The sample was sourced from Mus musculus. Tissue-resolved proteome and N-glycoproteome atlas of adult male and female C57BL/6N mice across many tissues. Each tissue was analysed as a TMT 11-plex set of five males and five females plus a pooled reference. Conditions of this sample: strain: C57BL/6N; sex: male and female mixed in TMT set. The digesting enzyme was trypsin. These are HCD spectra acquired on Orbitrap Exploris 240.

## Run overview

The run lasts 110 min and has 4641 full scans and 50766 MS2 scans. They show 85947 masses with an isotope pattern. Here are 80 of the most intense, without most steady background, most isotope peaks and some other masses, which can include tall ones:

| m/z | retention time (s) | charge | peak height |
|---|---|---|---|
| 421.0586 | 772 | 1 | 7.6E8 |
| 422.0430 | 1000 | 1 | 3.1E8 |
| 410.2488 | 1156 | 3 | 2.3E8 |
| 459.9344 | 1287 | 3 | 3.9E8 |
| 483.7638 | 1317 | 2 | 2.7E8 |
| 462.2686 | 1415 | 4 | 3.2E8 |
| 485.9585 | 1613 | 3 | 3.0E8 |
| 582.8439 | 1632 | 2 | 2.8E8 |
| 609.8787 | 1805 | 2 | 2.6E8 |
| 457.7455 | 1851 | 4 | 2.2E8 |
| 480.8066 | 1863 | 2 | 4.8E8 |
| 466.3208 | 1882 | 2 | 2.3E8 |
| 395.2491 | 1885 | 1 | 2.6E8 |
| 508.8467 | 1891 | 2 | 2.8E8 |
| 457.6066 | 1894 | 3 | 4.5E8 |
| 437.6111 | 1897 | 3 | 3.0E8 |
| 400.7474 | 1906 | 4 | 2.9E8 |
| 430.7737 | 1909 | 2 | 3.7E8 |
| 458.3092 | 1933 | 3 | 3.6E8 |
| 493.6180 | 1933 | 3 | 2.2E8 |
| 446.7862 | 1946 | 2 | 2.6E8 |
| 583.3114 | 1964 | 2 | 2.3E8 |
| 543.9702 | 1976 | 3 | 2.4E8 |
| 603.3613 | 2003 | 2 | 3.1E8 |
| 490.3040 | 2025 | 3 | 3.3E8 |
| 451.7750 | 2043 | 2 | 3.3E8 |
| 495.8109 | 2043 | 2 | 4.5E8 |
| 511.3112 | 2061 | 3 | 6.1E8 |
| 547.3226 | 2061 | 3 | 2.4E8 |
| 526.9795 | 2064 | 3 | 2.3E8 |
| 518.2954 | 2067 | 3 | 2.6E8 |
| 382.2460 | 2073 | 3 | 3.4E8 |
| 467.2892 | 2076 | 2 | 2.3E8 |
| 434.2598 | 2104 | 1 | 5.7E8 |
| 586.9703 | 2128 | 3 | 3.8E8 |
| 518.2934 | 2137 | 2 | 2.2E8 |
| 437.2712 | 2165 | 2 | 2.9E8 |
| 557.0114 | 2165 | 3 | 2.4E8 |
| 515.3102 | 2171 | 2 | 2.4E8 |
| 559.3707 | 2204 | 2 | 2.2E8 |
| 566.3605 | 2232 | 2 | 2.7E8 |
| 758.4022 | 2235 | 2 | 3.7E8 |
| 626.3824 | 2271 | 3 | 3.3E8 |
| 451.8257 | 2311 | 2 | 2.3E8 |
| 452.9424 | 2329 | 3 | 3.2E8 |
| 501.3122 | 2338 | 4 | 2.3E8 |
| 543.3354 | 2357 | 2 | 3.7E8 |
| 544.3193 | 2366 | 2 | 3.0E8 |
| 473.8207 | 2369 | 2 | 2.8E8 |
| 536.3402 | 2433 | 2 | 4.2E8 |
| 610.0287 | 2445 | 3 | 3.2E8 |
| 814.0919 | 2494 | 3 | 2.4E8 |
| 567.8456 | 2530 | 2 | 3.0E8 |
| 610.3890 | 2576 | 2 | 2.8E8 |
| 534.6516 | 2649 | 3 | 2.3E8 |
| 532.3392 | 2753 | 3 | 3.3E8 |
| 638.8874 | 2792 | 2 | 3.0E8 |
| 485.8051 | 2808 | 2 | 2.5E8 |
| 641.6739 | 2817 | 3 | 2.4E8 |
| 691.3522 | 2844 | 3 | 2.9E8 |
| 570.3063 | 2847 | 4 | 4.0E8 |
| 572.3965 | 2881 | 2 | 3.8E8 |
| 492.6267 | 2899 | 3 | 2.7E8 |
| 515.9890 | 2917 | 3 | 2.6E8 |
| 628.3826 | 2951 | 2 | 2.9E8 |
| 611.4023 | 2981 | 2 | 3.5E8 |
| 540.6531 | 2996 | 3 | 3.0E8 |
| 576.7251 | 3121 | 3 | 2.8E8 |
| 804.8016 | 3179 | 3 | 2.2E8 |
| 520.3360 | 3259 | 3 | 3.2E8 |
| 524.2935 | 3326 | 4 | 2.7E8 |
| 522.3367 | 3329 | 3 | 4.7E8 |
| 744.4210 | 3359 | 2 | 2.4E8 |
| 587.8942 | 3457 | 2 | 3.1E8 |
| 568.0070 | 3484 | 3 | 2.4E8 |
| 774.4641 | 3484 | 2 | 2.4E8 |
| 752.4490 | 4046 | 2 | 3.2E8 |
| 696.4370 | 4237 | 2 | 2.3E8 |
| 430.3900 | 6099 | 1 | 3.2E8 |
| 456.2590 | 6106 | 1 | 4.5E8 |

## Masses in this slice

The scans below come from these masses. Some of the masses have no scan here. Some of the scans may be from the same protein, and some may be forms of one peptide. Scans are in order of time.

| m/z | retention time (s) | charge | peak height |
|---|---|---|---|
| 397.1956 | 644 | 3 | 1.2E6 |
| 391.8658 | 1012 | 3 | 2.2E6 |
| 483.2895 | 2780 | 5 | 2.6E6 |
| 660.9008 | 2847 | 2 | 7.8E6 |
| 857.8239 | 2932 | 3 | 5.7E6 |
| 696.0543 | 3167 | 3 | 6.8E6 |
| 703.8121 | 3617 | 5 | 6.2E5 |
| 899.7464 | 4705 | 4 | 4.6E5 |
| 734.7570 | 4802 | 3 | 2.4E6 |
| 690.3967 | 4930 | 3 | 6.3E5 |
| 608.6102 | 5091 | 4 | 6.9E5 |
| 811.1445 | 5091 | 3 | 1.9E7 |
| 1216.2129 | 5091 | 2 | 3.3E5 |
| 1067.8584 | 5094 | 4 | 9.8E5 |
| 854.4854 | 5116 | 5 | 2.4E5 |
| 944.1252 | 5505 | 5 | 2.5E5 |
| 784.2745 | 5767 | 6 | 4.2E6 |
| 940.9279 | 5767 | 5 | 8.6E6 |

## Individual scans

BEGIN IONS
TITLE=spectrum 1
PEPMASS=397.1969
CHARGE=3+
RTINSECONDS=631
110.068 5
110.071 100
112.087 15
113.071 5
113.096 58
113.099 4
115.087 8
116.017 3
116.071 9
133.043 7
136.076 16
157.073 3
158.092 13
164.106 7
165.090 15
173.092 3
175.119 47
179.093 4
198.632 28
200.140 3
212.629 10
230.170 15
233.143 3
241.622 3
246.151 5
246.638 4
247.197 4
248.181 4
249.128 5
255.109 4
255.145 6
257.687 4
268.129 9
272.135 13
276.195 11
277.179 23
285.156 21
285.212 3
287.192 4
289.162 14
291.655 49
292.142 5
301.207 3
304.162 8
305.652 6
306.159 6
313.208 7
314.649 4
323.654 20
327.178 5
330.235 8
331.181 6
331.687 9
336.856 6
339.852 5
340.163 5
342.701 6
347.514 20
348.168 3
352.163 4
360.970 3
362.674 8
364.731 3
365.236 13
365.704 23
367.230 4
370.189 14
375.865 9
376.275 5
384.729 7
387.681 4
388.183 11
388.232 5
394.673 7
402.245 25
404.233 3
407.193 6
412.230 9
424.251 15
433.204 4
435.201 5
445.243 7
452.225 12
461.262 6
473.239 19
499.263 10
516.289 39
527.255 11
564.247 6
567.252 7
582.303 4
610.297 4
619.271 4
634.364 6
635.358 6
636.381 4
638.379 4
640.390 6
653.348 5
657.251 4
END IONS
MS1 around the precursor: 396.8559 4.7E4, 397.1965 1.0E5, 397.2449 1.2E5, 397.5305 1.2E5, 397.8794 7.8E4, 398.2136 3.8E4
Peptide: (tmt)-M(ox)C(cam)HNINR, very strong
From: GMP synthase [glutamine-hydrolyzing] (Gmps, Q3THK7)
Peak assignments: 175.119 (y1); 289.162 (y2); 402.245 (y3); 516.289 (y4); 653.348 (y5); 327.178 (y5²⁺); 407.193 (y6²⁺); 394.673 (b4²⁺); 158.092 (y1-NH3); 272.135 (y2-NH3); 499.263 (y4-NH3); 473.239 (b2-CH4SO); 610.297 (b3-CH4SO); 375.865 (prec-CH4SO³⁺); 110.071 (imm H); 112.087 (imm R-NH3); 133.043 (imm C(cam)); 230.170 (whole tag)

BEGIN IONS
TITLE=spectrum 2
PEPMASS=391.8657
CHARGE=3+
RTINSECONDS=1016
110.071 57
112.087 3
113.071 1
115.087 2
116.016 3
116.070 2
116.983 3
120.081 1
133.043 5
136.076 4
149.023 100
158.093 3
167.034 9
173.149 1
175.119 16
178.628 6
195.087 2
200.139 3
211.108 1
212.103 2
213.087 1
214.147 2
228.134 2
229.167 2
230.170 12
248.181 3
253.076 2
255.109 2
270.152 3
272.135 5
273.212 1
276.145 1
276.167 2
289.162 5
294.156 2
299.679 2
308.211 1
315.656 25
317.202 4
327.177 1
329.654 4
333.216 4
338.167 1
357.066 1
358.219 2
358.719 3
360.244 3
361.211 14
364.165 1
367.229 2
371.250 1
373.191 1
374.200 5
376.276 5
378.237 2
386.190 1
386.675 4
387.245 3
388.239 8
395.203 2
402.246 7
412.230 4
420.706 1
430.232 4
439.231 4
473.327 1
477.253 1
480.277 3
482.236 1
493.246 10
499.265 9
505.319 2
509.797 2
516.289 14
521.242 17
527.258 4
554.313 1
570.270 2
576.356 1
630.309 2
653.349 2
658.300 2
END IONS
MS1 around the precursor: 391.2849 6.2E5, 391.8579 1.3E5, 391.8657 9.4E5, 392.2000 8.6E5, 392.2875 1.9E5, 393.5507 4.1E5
Relative to scan 1, this peptide measures about 15.99 Da lighter. The peaks in common include scan 1's y1, y2, y3, y4, y5 and y5²⁺. Shifted by that mass, divided by the ion's charge: scan 1's b4²⁺ to 386.675.
Peptide: (tmt)-MC(cam)HNINR, very strong
From: GMP synthase [glutamine-hydrolyzing] (Gmps, Q3THK7)
Peak assignments: 175.119 (y1); 289.162 (y2); 402.246 (y3); 516.289 (y4); 653.349 (y5); 327.177 (y5²⁺); 361.211 (b1); 521.242 (b2); 658.300 (b3); 329.654 (b3²⁺); 386.675 (b4²⁺); 158.093 (y1-NH3); 272.135 (y2-NH3); 499.265 (y4-NH3); 333.216 (a1); 493.246 (a2); 630.309 (a3); 386.190 (prec-NH3³⁺); 110.071 (imm H); 112.087 (imm R-NH3); 133.043 (imm C(cam)); 230.170 (whole tag)

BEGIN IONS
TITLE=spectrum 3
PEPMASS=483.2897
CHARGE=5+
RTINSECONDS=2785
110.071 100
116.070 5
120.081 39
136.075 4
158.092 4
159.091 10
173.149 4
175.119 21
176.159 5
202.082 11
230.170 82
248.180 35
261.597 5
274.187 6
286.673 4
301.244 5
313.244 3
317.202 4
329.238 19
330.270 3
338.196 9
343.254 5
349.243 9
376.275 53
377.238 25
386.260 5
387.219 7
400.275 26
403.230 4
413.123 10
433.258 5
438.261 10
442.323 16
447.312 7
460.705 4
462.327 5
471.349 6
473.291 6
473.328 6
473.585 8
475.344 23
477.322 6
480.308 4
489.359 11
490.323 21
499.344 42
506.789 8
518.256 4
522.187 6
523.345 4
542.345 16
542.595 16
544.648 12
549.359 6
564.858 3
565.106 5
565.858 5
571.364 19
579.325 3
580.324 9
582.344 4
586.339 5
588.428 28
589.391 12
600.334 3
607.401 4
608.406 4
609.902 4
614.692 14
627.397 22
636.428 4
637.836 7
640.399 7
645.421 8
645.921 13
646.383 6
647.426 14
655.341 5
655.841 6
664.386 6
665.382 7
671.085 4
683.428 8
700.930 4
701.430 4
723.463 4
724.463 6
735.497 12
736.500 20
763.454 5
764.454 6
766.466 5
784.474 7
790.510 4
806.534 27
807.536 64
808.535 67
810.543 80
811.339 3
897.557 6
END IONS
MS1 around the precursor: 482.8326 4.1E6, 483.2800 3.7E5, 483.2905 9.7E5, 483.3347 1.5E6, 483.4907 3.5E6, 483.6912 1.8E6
Peptide: (tmt)-VIEPLK(tmt)DFHK(tmt)DEVR, very strong
From: GMP synthase [glutamine-hydrolyzing] (Gmps, Q3THK7)
Peak assignments: 175.119 (y1); 274.187 (y2); 403.230 (y3); 518.256 (y4); 438.261 (y5²⁺); 506.789 (y6²⁺); 338.196 (y6³⁺); 580.324 (y7²⁺); 387.219 (y7³⁺); 637.836 (y8²⁺); 544.648 (y9³⁺); 582.344 (y10³⁺); 614.692 (y11³⁺); 329.238 (b1); 442.323 (b2); 571.364 (b3); 627.397 (b7²⁺); 700.930 (b8²⁺); 158.092 (y1-NH3); 301.244 (a1); 683.428 (PLK(tmt)D internal); 110.071 (imm H); 120.081 (imm F); 230.170 (whole tag); 701.430 (b8²⁺+i)

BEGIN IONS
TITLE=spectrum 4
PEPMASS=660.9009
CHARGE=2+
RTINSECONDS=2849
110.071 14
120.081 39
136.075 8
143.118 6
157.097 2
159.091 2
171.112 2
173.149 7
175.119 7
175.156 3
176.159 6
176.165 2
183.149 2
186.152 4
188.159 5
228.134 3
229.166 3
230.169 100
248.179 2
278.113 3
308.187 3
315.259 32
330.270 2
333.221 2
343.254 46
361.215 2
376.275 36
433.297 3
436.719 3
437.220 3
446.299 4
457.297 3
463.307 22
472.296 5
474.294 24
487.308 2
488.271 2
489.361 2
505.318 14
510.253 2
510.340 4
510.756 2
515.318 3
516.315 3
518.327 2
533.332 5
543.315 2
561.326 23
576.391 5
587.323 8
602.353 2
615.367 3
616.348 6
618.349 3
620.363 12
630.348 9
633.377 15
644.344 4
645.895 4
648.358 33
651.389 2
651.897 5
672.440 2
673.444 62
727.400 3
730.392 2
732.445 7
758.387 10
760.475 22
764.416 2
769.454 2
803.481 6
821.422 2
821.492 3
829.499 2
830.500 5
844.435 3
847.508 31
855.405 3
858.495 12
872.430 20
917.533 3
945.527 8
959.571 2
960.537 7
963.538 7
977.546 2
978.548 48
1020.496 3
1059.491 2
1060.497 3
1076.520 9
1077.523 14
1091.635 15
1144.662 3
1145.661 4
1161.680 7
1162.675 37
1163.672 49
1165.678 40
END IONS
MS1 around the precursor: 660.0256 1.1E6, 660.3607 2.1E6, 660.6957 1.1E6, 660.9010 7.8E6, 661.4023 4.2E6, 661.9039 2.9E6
Peptide: (tmt)-IMSSPLSK(tmt), very strong
From: Large ribosomal subunit protein uL24 (Rpl26, P61255)
Peak assignments: 376.275 (y1); 463.307 (y2); 576.391 (y3); 673.444 (y4); 760.475 (y5); 847.508 (y6); 978.548 (y7); 343.254 (b1); 474.294 (b2); 561.326 (b3); 648.358 (b4); 858.495 (b6); 945.527 (b7); 829.499 (y6-H2O); 960.537 (y7-H2O); 543.315 (b3-H2O); 630.348 (b4-H2O); 727.400 (b5-H2O); 315.259 (a1); 446.299 (a2); 533.332 (a3); 620.363 (a4); 830.500 (a6); 917.533 (a7); 651.897 (prec-H2O²⁺); 230.169 (whole tag)

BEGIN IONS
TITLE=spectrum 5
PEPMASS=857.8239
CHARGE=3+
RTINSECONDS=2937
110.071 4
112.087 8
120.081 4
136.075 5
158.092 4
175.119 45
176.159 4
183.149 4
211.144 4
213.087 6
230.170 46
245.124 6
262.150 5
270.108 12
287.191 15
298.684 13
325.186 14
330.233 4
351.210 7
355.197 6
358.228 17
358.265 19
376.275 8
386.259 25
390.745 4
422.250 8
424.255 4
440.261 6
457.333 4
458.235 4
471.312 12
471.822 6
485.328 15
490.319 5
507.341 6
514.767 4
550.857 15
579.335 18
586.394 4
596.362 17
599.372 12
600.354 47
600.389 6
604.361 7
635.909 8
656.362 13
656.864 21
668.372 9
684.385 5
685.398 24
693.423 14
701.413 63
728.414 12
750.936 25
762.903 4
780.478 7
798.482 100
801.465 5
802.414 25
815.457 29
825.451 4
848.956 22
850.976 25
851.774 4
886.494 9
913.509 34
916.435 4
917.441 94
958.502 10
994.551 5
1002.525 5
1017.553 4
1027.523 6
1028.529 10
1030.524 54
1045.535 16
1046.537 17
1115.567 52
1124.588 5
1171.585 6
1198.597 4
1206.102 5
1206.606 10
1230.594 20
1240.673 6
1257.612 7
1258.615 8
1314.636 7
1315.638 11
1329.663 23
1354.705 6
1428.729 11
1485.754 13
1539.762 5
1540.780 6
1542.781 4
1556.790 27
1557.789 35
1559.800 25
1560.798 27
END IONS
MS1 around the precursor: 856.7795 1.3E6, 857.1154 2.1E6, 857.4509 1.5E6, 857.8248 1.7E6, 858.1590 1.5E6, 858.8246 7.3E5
Peptide: (tmt)-EK(tmt)LIASVADDEAAVPNNK(tmt), very strong
From: L-lactate dehydrogenase B chain (Ldhb, P16125)
Peak assignments: 376.275 (y1); 490.319 (y2); 604.361 (y3); 701.413 (y4); 351.210 (y4²⁺); 471.822 (b4²⁺); 507.341 (b5²⁺); 550.857 (b6²⁺); 600.389 (b7²⁺); 635.909 (b8²⁺); 693.423 (b9²⁺); 750.936 (b10²⁺); 815.457 (b11²⁺); 850.976 (b12²⁺); 886.494 (b13²⁺); 358.265 (y1-H2O); 684.385 (y4-NH3); 1540.780 (y13-H2O); 230.170 (whole tag)

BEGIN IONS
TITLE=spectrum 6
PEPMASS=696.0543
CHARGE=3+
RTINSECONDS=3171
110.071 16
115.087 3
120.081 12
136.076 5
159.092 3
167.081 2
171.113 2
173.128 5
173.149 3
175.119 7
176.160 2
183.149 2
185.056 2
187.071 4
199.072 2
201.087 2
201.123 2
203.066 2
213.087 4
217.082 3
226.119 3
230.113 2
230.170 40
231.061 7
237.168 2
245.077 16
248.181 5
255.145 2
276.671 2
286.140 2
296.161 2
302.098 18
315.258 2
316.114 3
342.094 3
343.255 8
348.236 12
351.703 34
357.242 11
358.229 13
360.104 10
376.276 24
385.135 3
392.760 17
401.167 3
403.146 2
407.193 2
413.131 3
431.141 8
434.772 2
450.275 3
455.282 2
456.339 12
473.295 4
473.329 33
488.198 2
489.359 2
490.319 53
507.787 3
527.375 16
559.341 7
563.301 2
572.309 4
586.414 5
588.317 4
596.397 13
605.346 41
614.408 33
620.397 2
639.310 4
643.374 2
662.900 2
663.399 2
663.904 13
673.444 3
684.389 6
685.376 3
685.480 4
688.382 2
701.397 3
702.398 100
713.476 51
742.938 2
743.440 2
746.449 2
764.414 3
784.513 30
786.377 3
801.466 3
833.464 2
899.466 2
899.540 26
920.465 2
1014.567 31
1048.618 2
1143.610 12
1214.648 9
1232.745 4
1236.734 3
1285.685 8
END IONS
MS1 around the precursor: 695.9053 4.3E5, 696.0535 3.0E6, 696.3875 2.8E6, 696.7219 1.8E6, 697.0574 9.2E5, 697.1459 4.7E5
Peptide: (tmt)-LIASVADDEAAVPN(deam)NK(tmt), very strong
From: L-lactate dehydrogenase B chain (Ldhb, P16125)
Peak assignments: 376.276 (y1); 490.319 (y2); 605.346 (y3); 702.398 (y4); 351.703 (y4²⁺); 801.466 (y5); 343.255 (b1); 456.339 (b2); 527.375 (b3); 614.408 (b4); 713.476 (b5); 784.513 (b6); 899.540 (b7); 1014.567 (b8); 1143.610 (b9); 1214.648 (b10); 1285.685 (b11); 473.295 (y2-NH3); 588.317 (y3-NH3); 684.389 (y4-H2O); 685.376 (y4-NH3); 596.397 (b4-H2O); 315.258 (a1); 586.414 (a4); 685.480 (a5); 171.113 (VA internal); 187.071 (AD internal); 201.087 (EA internal); 203.066 (DD-CO internal); 213.087 (PN(deam) internal); 217.082 (DE-CO internal); 231.061 (DD internal); 245.077 (DE internal); 286.140 (VAD internal); 302.098 (ADD internal); 316.114 (DEA internal); 342.094 (DDE-H2O internal); 360.104 (DDE internal); 401.167 (VADD internal); 431.141 (ADDE internal); 230.170 (whole tag)

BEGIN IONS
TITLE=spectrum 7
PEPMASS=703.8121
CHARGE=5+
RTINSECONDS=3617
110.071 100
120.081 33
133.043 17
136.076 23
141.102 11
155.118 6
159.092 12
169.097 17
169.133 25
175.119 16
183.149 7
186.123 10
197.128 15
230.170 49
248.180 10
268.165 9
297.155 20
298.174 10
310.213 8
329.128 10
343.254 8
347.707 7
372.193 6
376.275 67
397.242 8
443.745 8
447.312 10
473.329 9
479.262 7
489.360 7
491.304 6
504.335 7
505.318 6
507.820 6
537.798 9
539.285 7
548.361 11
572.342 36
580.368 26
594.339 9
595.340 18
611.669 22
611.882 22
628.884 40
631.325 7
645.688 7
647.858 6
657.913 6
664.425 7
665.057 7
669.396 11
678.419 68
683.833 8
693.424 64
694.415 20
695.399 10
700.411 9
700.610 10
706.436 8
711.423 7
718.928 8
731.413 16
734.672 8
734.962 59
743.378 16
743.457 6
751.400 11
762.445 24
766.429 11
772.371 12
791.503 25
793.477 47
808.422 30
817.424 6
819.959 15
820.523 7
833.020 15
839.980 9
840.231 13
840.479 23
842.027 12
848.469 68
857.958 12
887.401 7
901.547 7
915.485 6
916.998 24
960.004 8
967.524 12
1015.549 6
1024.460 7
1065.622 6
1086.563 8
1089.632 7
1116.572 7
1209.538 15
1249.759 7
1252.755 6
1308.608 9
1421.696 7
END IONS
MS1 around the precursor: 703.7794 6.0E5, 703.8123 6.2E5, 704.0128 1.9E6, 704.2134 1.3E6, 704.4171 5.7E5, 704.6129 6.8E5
Peptide: (tmt)-GLQK(tmt)EEIVLLTHGDSVDK(tmt)VADGFK(tmt), very strong
From: GMP synthase [glutamine-hydrolyzing] (Gmps, Q3THK7)
Peak assignments: 376.275 (y1); 580.368 (y3); 695.399 (y4); 766.429 (y5); 611.882 (y7²⁺); 669.396 (y8²⁺); 718.928 (y9²⁺); 762.445 (y10²⁺); 819.959 (y11²⁺); 848.469 (y12²⁺); 916.998 (y13²⁺); 611.669 (y13³⁺); 967.524 (y14²⁺); 507.820 (b5²⁺); 572.342 (b6²⁺); 628.884 (b7²⁺); 678.419 (b8²⁺); 734.962 (b9²⁺); 791.503 (b10²⁺); 842.027 (b11²⁺); 1089.632 (b16²⁺); 1015.549 (y15-NH3²⁺); 833.020 (b11-H2O²⁺); 901.547 (b12-H2O²⁺); 700.411 (prec-NH3⁵⁺); 110.071 (imm H); 120.081 (imm F); 230.170 (whole tag); 700.610 (prec-NH3⁵⁺+i)

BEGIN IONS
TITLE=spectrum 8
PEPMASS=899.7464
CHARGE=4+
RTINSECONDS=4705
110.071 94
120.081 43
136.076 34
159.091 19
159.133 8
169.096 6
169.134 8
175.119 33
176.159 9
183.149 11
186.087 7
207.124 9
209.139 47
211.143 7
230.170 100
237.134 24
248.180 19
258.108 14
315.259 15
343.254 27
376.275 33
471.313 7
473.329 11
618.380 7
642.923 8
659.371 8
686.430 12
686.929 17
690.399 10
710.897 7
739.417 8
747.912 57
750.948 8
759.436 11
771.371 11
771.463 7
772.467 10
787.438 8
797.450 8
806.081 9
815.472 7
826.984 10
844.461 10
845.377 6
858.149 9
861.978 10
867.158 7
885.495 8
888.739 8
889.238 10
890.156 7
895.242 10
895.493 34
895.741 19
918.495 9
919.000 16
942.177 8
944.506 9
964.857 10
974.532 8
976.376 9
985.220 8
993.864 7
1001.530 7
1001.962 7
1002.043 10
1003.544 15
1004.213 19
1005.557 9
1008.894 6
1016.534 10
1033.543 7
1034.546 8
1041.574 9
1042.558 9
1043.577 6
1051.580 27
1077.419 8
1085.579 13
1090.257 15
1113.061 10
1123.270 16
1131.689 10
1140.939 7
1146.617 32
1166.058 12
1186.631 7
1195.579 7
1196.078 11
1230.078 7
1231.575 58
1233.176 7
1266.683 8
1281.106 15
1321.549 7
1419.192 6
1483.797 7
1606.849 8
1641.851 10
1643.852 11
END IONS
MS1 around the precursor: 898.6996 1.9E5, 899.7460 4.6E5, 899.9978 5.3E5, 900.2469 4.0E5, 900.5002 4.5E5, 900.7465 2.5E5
Peptide: (tmt)-LQFSTSK(tmt)EDVGANMEEIK(tmt)EALIQATR, very strong
From: Cadherin-related family member 2 (Cdhr2, E9Q7P9)
Peak assignments: 175.119 (y1); 772.467 (y7); 686.430 (y10²⁺); 750.948 (y11²⁺); 815.472 (y12²⁺); 1002.043 (y16²⁺); 1051.580 (y17²⁺); 1042.558 (y24³⁺); 343.254 (b1); 471.313 (b2); 618.380 (b3); 690.399 (b8²⁺); 747.912 (b9²⁺); 797.450 (b10²⁺); 918.495 (b13²⁺); 1113.061 (b16²⁺); 942.177 (b19³⁺); 1003.544 (b21³⁺); 315.259 (a1); 895.242 (prec-H2O⁴⁺); 895.493 (prec-NH3⁴⁺); 120.081 (imm F); 230.170 (whole tag); 686.929 (y10²⁺+i); 895.741 (prec-NH3⁴⁺+i); 919.000 (b13²⁺+i)

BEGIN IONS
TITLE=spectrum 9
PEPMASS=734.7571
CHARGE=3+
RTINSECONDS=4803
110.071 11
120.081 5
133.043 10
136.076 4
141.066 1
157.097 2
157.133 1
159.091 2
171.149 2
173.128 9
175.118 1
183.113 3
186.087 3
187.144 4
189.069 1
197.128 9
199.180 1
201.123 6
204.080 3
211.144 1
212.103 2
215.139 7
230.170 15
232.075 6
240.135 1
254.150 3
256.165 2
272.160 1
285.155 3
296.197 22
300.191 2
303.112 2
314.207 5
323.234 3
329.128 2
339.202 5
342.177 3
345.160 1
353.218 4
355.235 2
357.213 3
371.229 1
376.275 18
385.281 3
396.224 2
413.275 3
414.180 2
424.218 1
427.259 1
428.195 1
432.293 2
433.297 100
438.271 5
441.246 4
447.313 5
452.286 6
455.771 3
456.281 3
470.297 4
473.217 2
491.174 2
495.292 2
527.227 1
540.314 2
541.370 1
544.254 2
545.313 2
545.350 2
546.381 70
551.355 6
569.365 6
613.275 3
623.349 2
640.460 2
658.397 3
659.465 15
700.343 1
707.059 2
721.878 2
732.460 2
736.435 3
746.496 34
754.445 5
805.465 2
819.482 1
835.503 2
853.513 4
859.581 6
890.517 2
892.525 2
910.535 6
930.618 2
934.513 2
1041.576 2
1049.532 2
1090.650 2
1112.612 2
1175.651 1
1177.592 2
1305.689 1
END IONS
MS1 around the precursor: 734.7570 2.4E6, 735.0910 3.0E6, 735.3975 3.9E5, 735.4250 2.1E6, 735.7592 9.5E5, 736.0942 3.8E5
Peptide: ITVVGVGQVGMAC(cam)AISILGK(tmt), very strong
From: L-lactate dehydrogenase B chain (Ldhb, P16125)
Peak assignments: 376.275 (y1); 433.297 (y2); 546.381 (y3); 659.465 (y4); 746.496 (y5); 859.581 (y6); 930.618 (y7); 1090.650 (y8); 215.139 (b2); 314.207 (b3); 413.275 (b4); 470.297 (b5); 569.365 (b6); 754.445 (b8); 853.513 (b9); 910.535 (b10); 1041.576 (b11); 1112.612 (b12); 197.128 (b2-H2O); 296.197 (b3-H2O); 452.286 (b5-H2O); 551.355 (b6-H2O); 736.435 (b8-H2O); 835.503 (b9-H2O); 892.525 (b10-H2O); 187.144 (a2); 385.281 (a4); 541.370 (a6); 157.097 (VG internal); 173.128 (TV-CO internal); 183.113 (TV-H2O internal); 186.087 (GQ internal); 189.069 (GM internal); 201.123 (TV internal); 204.080 (AC(cam)-CO internal); 232.075 (AC(cam) internal); 254.150 (AIS-H2O internal); 256.165 (VVG internal); 272.160 (AIS internal); 285.155 (VGQ internal); 300.191 (TVV internal); 303.112 (AC(cam)A internal); 342.177 (GVGQ internal); 345.160 (C(cam)AI internal); 355.235 (VVGV internal); 357.213 (TVVG internal); 371.229 (SILG internal); 133.043 (imm C(cam)); 230.170 (whole tag)

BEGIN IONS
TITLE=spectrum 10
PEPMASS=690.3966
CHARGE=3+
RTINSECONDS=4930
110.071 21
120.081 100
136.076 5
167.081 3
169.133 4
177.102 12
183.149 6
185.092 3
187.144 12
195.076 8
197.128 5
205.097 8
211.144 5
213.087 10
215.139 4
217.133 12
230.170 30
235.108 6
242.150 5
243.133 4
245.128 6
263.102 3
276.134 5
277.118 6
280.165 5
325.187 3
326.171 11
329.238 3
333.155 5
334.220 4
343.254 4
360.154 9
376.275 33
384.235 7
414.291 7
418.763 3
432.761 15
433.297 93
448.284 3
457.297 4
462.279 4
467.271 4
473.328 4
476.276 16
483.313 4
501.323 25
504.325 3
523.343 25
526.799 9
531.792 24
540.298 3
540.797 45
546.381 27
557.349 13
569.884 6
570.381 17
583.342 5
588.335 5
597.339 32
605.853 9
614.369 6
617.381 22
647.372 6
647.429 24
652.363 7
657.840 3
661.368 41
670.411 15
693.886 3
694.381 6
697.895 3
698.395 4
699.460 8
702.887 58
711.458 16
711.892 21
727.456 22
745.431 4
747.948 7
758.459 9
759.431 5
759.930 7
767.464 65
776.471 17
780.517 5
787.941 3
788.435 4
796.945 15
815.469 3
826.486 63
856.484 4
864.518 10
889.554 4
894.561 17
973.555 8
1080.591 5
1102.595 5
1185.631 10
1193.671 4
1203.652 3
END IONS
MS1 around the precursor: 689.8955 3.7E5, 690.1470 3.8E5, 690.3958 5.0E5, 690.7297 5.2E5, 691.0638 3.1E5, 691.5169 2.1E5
Peptide: (tmt)-LASPLDFETVPFFK(tmt), very strong
From: Cadherin-related family member 2 (Cdhr2, E9Q7P9)
Peak assignments: 376.275 (y1); 523.343 (y2); 670.411 (y3); 767.464 (y4); 384.235 (y4²⁺); 343.254 (b1); 414.291 (b2); 501.323 (b3); 711.458 (b5); 826.486 (b6); 973.555 (b7); 1102.595 (b8); 1203.652 (b9); 540.298 (y7-NH3²⁺); 483.313 (b3-H2O); 1185.631 (b9-H2O); 473.328 (a3); 326.171 (PLD internal); 120.081 (imm F); 230.170 (whole tag)

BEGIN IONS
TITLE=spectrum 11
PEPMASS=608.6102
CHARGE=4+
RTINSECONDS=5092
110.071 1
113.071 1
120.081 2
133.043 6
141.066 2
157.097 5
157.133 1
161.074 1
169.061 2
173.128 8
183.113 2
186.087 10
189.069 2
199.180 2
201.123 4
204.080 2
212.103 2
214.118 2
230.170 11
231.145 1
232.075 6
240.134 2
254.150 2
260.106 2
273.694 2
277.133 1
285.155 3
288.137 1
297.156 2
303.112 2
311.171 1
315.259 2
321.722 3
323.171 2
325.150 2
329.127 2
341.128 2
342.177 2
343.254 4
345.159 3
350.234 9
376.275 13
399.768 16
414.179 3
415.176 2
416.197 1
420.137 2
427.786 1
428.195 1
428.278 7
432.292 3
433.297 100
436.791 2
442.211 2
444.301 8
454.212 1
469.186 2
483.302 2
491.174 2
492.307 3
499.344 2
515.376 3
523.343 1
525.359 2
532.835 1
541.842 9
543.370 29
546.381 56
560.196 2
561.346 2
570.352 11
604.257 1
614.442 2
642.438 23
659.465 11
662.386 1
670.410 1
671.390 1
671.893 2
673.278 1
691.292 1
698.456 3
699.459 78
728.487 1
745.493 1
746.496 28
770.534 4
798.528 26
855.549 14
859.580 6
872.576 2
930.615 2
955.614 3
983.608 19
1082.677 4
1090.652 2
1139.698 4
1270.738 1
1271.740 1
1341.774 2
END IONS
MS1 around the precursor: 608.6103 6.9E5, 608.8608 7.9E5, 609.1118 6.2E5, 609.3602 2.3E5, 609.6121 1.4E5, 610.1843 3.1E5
Compared with scan 9, the neutral mass is about 229.16 Da heavier. The peaks in common include that scan's y1, y2, y3, y4, y5, y6, y7 and y8. Shifted by that mass: that scan's b2 to 444.301, b3 to 543.370, b4 to 642.438, b5 to 699.459, b6 to 798.528.
Peptide: (tmt)-ITVVGVGQVGMAC(cam)AISILGK(tmt), very strong
From: L-lactate dehydrogenase B chain (Ldhb, P16125)
Peak assignments: 376.275 (y1); 433.297 (y2); 546.381 (y3); 273.694 (y3²⁺); 659.465 (y4); 746.496 (y5); 859.580 (y6); 930.615 (y7); 1090.652 (y8); 343.254 (b1); 444.301 (b2); 543.370 (b3); 642.438 (b4); 699.459 (b5); 798.528 (b6); 855.549 (b7); 983.608 (b8); 1082.677 (b9); 1139.698 (b10); 1270.738 (b11); 1341.774 (b12); 321.722 (y4-NH3²⁺); 728.487 (y5-H2O); 525.359 (b3-H2O); 315.259 (a1); 515.376 (a3); 614.442 (a4); 770.534 (a6); 955.614 (a8); 157.097 (VG internal); 161.074 (GM-CO internal); 173.128 (TV-CO internal); 183.113 (TV-H2O internal); 186.087 (GQ internal); 189.069 (GM internal); 201.123 (TV internal); 204.080 (AC(cam)-CO internal); 214.118 (GVG internal); 232.075 (AC(cam) internal); 260.106 (GMA internal); 285.155 (VGQ internal); 288.137 (VGM internal); 303.112 (AC(cam)A internal); 342.177 (GVGQ internal); 345.159 (C(cam)AI internal); 416.197 (QVGM internal); 420.137 (GMAC(cam) internal); 133.043 (imm C(cam)); 230.170 (whole tag); 1271.740 (b11+i)

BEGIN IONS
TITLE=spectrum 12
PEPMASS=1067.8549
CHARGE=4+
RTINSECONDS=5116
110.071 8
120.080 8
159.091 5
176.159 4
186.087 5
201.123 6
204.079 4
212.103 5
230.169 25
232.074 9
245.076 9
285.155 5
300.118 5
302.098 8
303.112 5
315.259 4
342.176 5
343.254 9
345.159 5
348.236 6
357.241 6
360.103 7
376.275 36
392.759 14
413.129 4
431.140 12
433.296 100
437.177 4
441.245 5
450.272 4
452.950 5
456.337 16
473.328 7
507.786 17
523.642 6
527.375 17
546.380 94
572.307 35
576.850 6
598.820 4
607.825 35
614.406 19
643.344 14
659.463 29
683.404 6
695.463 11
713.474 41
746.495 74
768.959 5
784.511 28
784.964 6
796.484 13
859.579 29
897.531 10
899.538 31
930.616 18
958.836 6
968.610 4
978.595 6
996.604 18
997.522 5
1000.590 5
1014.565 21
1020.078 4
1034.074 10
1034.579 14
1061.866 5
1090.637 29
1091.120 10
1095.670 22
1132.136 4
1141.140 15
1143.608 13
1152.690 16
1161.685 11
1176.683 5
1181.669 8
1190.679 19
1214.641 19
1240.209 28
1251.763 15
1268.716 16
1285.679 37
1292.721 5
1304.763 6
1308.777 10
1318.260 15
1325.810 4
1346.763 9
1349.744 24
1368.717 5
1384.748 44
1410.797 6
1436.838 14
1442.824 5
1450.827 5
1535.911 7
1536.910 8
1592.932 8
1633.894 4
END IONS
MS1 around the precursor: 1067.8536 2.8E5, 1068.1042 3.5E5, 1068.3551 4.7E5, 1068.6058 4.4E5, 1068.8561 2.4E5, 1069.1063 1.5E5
Relative to scan 11, the neutral mass is about 1836.98 Da heavier. Shared peaks include that scan's y1, y2, y3, y4, y5, y6, y7 and y8.
Peptide: (tmt)-LIASVADDEAAVPNNK(tmt)ITVVGVGQVGMAC(cam)AISILGK(tmt), very strong
From: L-lactate dehydrogenase B chain (Ldhb, P16125)
Peak assignments: 376.275 (y1); 433.296 (y2); 546.380 (y3); 659.463 (y4); 746.495 (y5); 859.579 (y6); 930.616 (y7); 1090.637 (y8); 1161.685 (y9); 1292.721 (y10); 1349.744 (y11); 1633.894 (y14); 1442.824 (y24²⁺); 343.254 (b1); 456.337 (b2); 527.375 (b3); 614.406 (b4); 713.474 (b5); 784.511 (b6); 899.538 (b7); 1014.565 (b8); 1143.608 (b9); 1214.641 (b10); 1285.679 (b11); 1384.748 (b12); 1034.074 (b16²⁺); 1141.140 (b18²⁺); 1190.679 (b19²⁺); 1240.209 (b20²⁺); 1268.716 (b21²⁺); 1318.260 (b22²⁺); 1346.763 (b23²⁺); 1410.797 (b24²⁺); 695.463 (b5-H2O); 1132.136 (b18-H2O²⁺); 1181.669 (b19-H2O²⁺); 315.259 (a1); 186.087 (GQ internal); 201.123 (TV internal); 204.079 (AC(cam)-CO internal); 212.103 (PN internal); 232.074 (AC(cam) internal); 245.076 (DE internal); 285.155 (VGQ internal); 302.098 (ADD internal); 303.112 (AC(cam)A internal); 342.176 (GVGQ internal); 345.159 (C(cam)AI internal); 360.103 (DDE internal); 431.140 (ADDE internal); 683.404 (PNNK(tmt) internal); 796.484 (PNNK(tmt)I internal); 897.531 (PNNK(tmt)IT internal); 230.169 (whole tag); 1034.579 (b16²⁺+i)

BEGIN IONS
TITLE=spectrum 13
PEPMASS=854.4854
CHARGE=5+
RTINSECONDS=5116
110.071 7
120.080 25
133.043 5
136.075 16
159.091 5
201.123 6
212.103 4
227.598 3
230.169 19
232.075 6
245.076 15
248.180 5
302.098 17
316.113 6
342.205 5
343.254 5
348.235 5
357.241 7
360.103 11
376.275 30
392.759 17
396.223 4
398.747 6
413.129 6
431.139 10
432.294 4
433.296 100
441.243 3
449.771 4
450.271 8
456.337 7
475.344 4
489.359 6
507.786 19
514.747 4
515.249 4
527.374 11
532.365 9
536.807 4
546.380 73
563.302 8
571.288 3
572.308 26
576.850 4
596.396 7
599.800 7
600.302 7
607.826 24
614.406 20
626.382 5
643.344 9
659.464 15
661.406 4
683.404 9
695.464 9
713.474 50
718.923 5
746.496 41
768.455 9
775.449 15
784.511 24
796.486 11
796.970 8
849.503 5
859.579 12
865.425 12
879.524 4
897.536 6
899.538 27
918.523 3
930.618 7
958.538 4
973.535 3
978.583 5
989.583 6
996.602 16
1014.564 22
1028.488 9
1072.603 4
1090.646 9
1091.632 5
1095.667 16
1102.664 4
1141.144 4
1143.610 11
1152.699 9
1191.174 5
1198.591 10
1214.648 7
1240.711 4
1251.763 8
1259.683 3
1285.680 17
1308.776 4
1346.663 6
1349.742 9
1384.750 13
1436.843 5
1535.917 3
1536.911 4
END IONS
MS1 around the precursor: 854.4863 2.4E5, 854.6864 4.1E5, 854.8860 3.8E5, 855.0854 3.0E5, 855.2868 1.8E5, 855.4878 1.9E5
The same neutral mass as scan 12, at another charge and at about the same time. Shared peaks include scan 12's y2, y3, y4, y5, y6, y7, y8 and y11.
Peptide: (tmt)-LIASVADDEAAVPNNK(tmt)ITVVGVGQVGMAC(cam)AISILGK(tmt), very strong
From: L-lactate dehydrogenase B chain (Ldhb, P16125)
Peak assignments: 376.275 (y1); 433.296 (y2); 546.380 (y3); 659.464 (y4); 746.496 (y5); 859.579 (y6); 930.618 (y7); 1090.646 (y8); 1349.742 (y11); 343.254 (b1); 456.337 (b2); 527.374 (b3); 614.406 (b4); 713.474 (b5); 784.511 (b6); 899.538 (b7); 1014.564 (b8); 1143.610 (b9); 1214.648 (b10); 1285.680 (b11); 1384.750 (b12); 1141.144 (b18²⁺); 596.396 (b4-H2O); 695.464 (b5-H2O); 201.123 (TV internal); 212.103 (PN internal); 232.075 (AC(cam) internal); 245.076 (DE internal); 302.098 (ADD internal); 316.113 (DEA internal); 360.103 (DDE internal); 431.139 (ADDE internal); 683.404 (PNNK(tmt) internal); 796.486 (PNNK(tmt)I internal); 897.536 (PNNK(tmt)IT internal); 133.043 (imm C(cam)); 230.169 (whole tag)

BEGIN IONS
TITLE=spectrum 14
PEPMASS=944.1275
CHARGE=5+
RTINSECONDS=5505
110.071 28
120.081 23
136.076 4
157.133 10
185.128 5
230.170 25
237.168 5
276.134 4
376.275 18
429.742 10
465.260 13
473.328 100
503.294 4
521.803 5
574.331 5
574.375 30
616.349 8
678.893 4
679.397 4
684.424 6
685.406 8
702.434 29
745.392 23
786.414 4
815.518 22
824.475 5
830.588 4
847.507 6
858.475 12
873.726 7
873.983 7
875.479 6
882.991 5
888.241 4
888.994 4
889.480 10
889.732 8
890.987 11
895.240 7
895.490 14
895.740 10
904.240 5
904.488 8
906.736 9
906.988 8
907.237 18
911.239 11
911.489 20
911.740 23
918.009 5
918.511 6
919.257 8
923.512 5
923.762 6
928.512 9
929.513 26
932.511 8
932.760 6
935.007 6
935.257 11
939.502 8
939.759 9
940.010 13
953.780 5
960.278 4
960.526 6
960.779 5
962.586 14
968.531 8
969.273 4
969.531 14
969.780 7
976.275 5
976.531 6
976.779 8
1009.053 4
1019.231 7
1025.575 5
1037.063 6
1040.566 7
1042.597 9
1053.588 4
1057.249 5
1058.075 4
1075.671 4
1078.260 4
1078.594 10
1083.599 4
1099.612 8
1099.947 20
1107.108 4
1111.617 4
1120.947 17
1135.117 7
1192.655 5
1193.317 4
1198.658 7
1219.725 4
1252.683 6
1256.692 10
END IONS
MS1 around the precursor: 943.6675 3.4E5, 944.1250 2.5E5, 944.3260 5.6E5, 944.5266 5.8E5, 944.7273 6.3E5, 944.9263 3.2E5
Peptide: (tmt)-SLADELALVDVLEDK(tmt)LK(tmt)GEMM(ox)DLQHGSLFLQTPK(tmt), weak; alternatively (tmt)-SLADELALVDVLEDK(tmt)LK(tmt)GEM(ox)MDLQHGSLFLQTPK(tmt), weak
Same sequence; the site is what is uncertain.
From: L-lactate dehydrogenase B chain (Ldhb, P16125)
Peak assignments (best match): 376.275 (y1); 473.328 (y2); 237.168 (y2²⁺); 574.375 (y3); 702.434 (y4); 815.518 (y5); 962.586 (y6); 1075.671 (y7); 1219.725 (y9); 678.893 (y10²⁺); 1083.599 (y22³⁺); 1192.655 (y25³⁺); 616.349 (b4); 745.392 (b5); 858.475 (b6); 929.513 (b7); 1042.597 (b8); 1256.692 (b10); 847.507 (b17³⁺); 1040.566 (b22³⁺); 1078.260 (b23³⁺); 1120.947 (b24³⁺); 684.424 (y4-H2O); 685.406 (y4-NH3); 157.133 (LA-CO internal); 185.128 (LA internal); 110.071 (imm H); 120.081 (imm F); 230.170 (whole tag); 679.397 (y10²⁺+i); 1078.594 (b23³⁺+i)

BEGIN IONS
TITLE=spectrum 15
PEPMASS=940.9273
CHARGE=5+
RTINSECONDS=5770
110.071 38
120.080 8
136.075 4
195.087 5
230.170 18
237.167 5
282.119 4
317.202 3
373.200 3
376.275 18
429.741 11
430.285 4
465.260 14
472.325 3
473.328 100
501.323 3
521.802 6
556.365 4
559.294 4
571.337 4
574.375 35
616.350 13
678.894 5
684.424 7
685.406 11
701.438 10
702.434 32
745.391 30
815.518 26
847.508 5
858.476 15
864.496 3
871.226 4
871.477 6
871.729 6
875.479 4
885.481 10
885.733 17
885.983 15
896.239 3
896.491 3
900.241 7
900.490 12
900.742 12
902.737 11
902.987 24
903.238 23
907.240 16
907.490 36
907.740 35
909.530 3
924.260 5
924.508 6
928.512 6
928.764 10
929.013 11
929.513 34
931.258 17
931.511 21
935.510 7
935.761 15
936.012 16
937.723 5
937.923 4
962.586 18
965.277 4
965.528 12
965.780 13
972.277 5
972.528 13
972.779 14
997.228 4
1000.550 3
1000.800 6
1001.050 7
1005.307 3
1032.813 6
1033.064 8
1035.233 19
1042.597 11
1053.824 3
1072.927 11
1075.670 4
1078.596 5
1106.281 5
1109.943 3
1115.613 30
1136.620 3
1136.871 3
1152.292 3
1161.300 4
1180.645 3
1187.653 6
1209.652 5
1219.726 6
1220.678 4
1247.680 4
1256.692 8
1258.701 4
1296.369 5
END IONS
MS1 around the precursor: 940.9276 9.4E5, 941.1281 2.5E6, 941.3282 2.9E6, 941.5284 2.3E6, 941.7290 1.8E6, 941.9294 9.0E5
Peptide: (tmt)-SLADELALVDVLEDK(tmt)LK(tmt)GEMMDLQHGSLFLQTPK(tmt), very strong
From: L-lactate dehydrogenase B chain (Ldhb, P16125)
Peak assignments: 376.275 (y1); 473.328 (y2); 237.167 (y2²⁺); 574.375 (y3); 702.434 (y4); 815.518 (y5); 962.586 (y6); 1075.670 (y7); 1219.726 (y9); 678.894 (y10²⁺); 317.202 (b1); 430.285 (b2); 501.323 (b3); 616.350 (b4); 745.391 (b5); 858.476 (b6); 929.513 (b7); 1042.597 (b8); 1256.692 (b10); 847.508 (b17³⁺); 909.530 (b19³⁺); 1035.233 (b22³⁺); 1072.927 (b23³⁺); 1115.613 (b24³⁺); 1161.300 (b25³⁺); 556.365 (y3-H2O); 684.424 (y4-H2O); 685.406 (y4-NH3); 195.087 (HG internal); 282.119 (HGS internal); 110.071 (imm H); 120.080 (imm F); 230.170 (whole tag)

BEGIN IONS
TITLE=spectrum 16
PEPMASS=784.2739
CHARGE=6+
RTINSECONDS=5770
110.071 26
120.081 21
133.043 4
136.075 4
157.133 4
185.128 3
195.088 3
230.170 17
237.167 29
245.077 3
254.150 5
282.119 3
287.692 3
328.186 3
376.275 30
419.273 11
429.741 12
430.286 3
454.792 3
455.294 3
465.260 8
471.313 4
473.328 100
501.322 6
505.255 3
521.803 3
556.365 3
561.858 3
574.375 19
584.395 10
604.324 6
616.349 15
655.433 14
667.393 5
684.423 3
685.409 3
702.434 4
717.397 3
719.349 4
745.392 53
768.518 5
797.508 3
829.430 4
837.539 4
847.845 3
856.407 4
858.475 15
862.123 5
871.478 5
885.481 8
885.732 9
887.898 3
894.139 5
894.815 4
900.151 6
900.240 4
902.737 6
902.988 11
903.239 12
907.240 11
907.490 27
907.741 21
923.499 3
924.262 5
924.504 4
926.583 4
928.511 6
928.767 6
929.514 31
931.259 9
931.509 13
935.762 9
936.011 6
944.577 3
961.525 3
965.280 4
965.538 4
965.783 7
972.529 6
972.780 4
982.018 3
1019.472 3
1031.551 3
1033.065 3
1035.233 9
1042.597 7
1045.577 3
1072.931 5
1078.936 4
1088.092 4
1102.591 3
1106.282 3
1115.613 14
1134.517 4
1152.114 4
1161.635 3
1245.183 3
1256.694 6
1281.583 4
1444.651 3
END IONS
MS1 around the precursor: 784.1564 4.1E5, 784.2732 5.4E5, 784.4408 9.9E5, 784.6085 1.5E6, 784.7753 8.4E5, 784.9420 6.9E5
The same neutral mass as scan 15, in a different charge state and at about the same time. Shared peaks include scan 15's b22³⁺, b23³⁺, b24³⁺, y1, y2, y2²⁺, y3 and y4.
Peptide: (tmt)-SLADELALVDVLEDK(tmt)LK(tmt)GEMMDLQHGSLFLQTPK(tmt), strong
From: L-lactate dehydrogenase B chain (Ldhb, P16125)
Peak assignments: 376.275 (y1); 473.328 (y2); 237.167 (y2²⁺); 574.375 (y3); 287.692 (y3²⁺); 702.434 (y4); 430.286 (b2); 501.322 (b3); 616.349 (b4); 745.392 (b5); 858.475 (b6); 929.514 (b7); 1042.597 (b8); 1256.694 (b10); 1035.233 (b22³⁺); 1072.931 (b23³⁺); 1115.613 (b24³⁺); 556.365 (y3-H2O); 684.423 (y4-H2O); 685.409 (y4-NH3); 797.508 (y5-H2O); 944.577 (y6-H2O); 717.397 (a5); 157.133 (LA-CO internal); 185.128 (LA internal); 195.088 (HG internal); 245.077 (DE internal); 282.119 (HGS internal); 328.186 (LVD internal); 110.071 (imm H); 120.081 (imm F); 230.170 (whole tag)
Apparently also in the isolation window: (tmt)-AGLLALSALTFAGLC(cam)YFNYHDVGIC(cam)R, 4+, precursor 783.66. Ions: 471.313 (b3); 505.255 (y4); 584.395 (b4); 604.324 (y5); 655.433 (b5); 719.349 (y6); 768.518 (b6); 856.407 (y7); 926.583 (b8); 1019.472 (y8)

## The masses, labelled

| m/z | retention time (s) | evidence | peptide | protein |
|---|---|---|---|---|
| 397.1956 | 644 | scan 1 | (tmt)-M(ox)C(cam)HNINR | Gmps |
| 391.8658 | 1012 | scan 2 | (tmt)-MC(cam)HNINR | Gmps |
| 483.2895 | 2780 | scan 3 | (tmt)-VIEPLK(tmt)DFHK(tmt)DEVR | Gmps |
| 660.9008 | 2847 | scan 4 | (tmt)-IMSSPLSK(tmt) | Rpl26 |
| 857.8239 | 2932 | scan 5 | (tmt)-EK(tmt)LIASVADDEAAVPNNK(tmt) | Ldhb |
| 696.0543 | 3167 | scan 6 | (tmt)-LIASVADDEAAVPN(deam)NK(tmt) | Ldhb |
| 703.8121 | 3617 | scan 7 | (tmt)-GLQK(tmt)EEIVLLTHGDSVDK(tmt)VADGFK(tmt) | Gmps |
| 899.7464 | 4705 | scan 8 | (tmt)-LQFSTSK(tmt)EDVGANMEEIK(tmt)EALIQATR | Cdhr2 |
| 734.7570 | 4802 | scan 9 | ITVVGVGQVGMAC(cam)AISILGK(tmt) | Ldhb |
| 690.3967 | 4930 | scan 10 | (tmt)-LASPLDFETVPFFK(tmt) | Cdhr2 |
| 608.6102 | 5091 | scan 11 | (tmt)-ITVVGVGQVGMAC(cam)AISILGK(tmt) | Ldhb |
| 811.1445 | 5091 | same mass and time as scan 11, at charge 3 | (tmt)-ITVVGVGQVGMAC(cam)AISILGK(tmt) | Ldhb |
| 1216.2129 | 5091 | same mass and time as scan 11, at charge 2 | (tmt)-ITVVGVGQVGMAC(cam)AISILGK(tmt) | Ldhb |
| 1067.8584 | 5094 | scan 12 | (tmt)-LIASVADDEAAVPNNK(tmt)ITVVGVGQVGMAC(cam)AISILGK(tmt) | Ldhb |
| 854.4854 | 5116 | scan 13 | (tmt)-LIASVADDEAAVPNNK(tmt)ITVVGVGQVGMAC(cam)AISILGK(tmt) | Ldhb |
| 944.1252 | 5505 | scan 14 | (tmt)-SLADELALVDVLEDK(tmt)LK(tmt)GEMM(ox)DLQHGSLFLQTPK(tmt) (site uncertain) | Ldhb |
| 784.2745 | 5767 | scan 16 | (tmt)-SLADELALVDVLEDK(tmt)LK(tmt)GEMMDLQHGSLFLQTPK(tmt) | Ldhb |
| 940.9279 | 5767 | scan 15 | (tmt)-SLADELALVDVLEDK(tmt)LK(tmt)GEMMDLQHGSLFLQTPK(tmt) | Ldhb |

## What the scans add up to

- Scans 1, 2, 3 and 7: 3 peptides of GMP synthase [glutamine-hydrolyzing] (Gmps, Q3THK7). These scans cover residues 142-165, 407-420 and 553-559 of its 693 residues.
- Scans 5, 6, 9, 11, 12, 13, 14, 15 and 16: 5 peptides of L-lactate dehydrogenase B chain (Ldhb, P16125). These scans cover residues 6-77 of its 334 residues.
- Scans 8 and 10: 2 peptides of Cadherin-related family member 2 (Cdhr2, E9Q7P9). These scans cover residues 81-94 and 1049-1074 of its 1308 residues.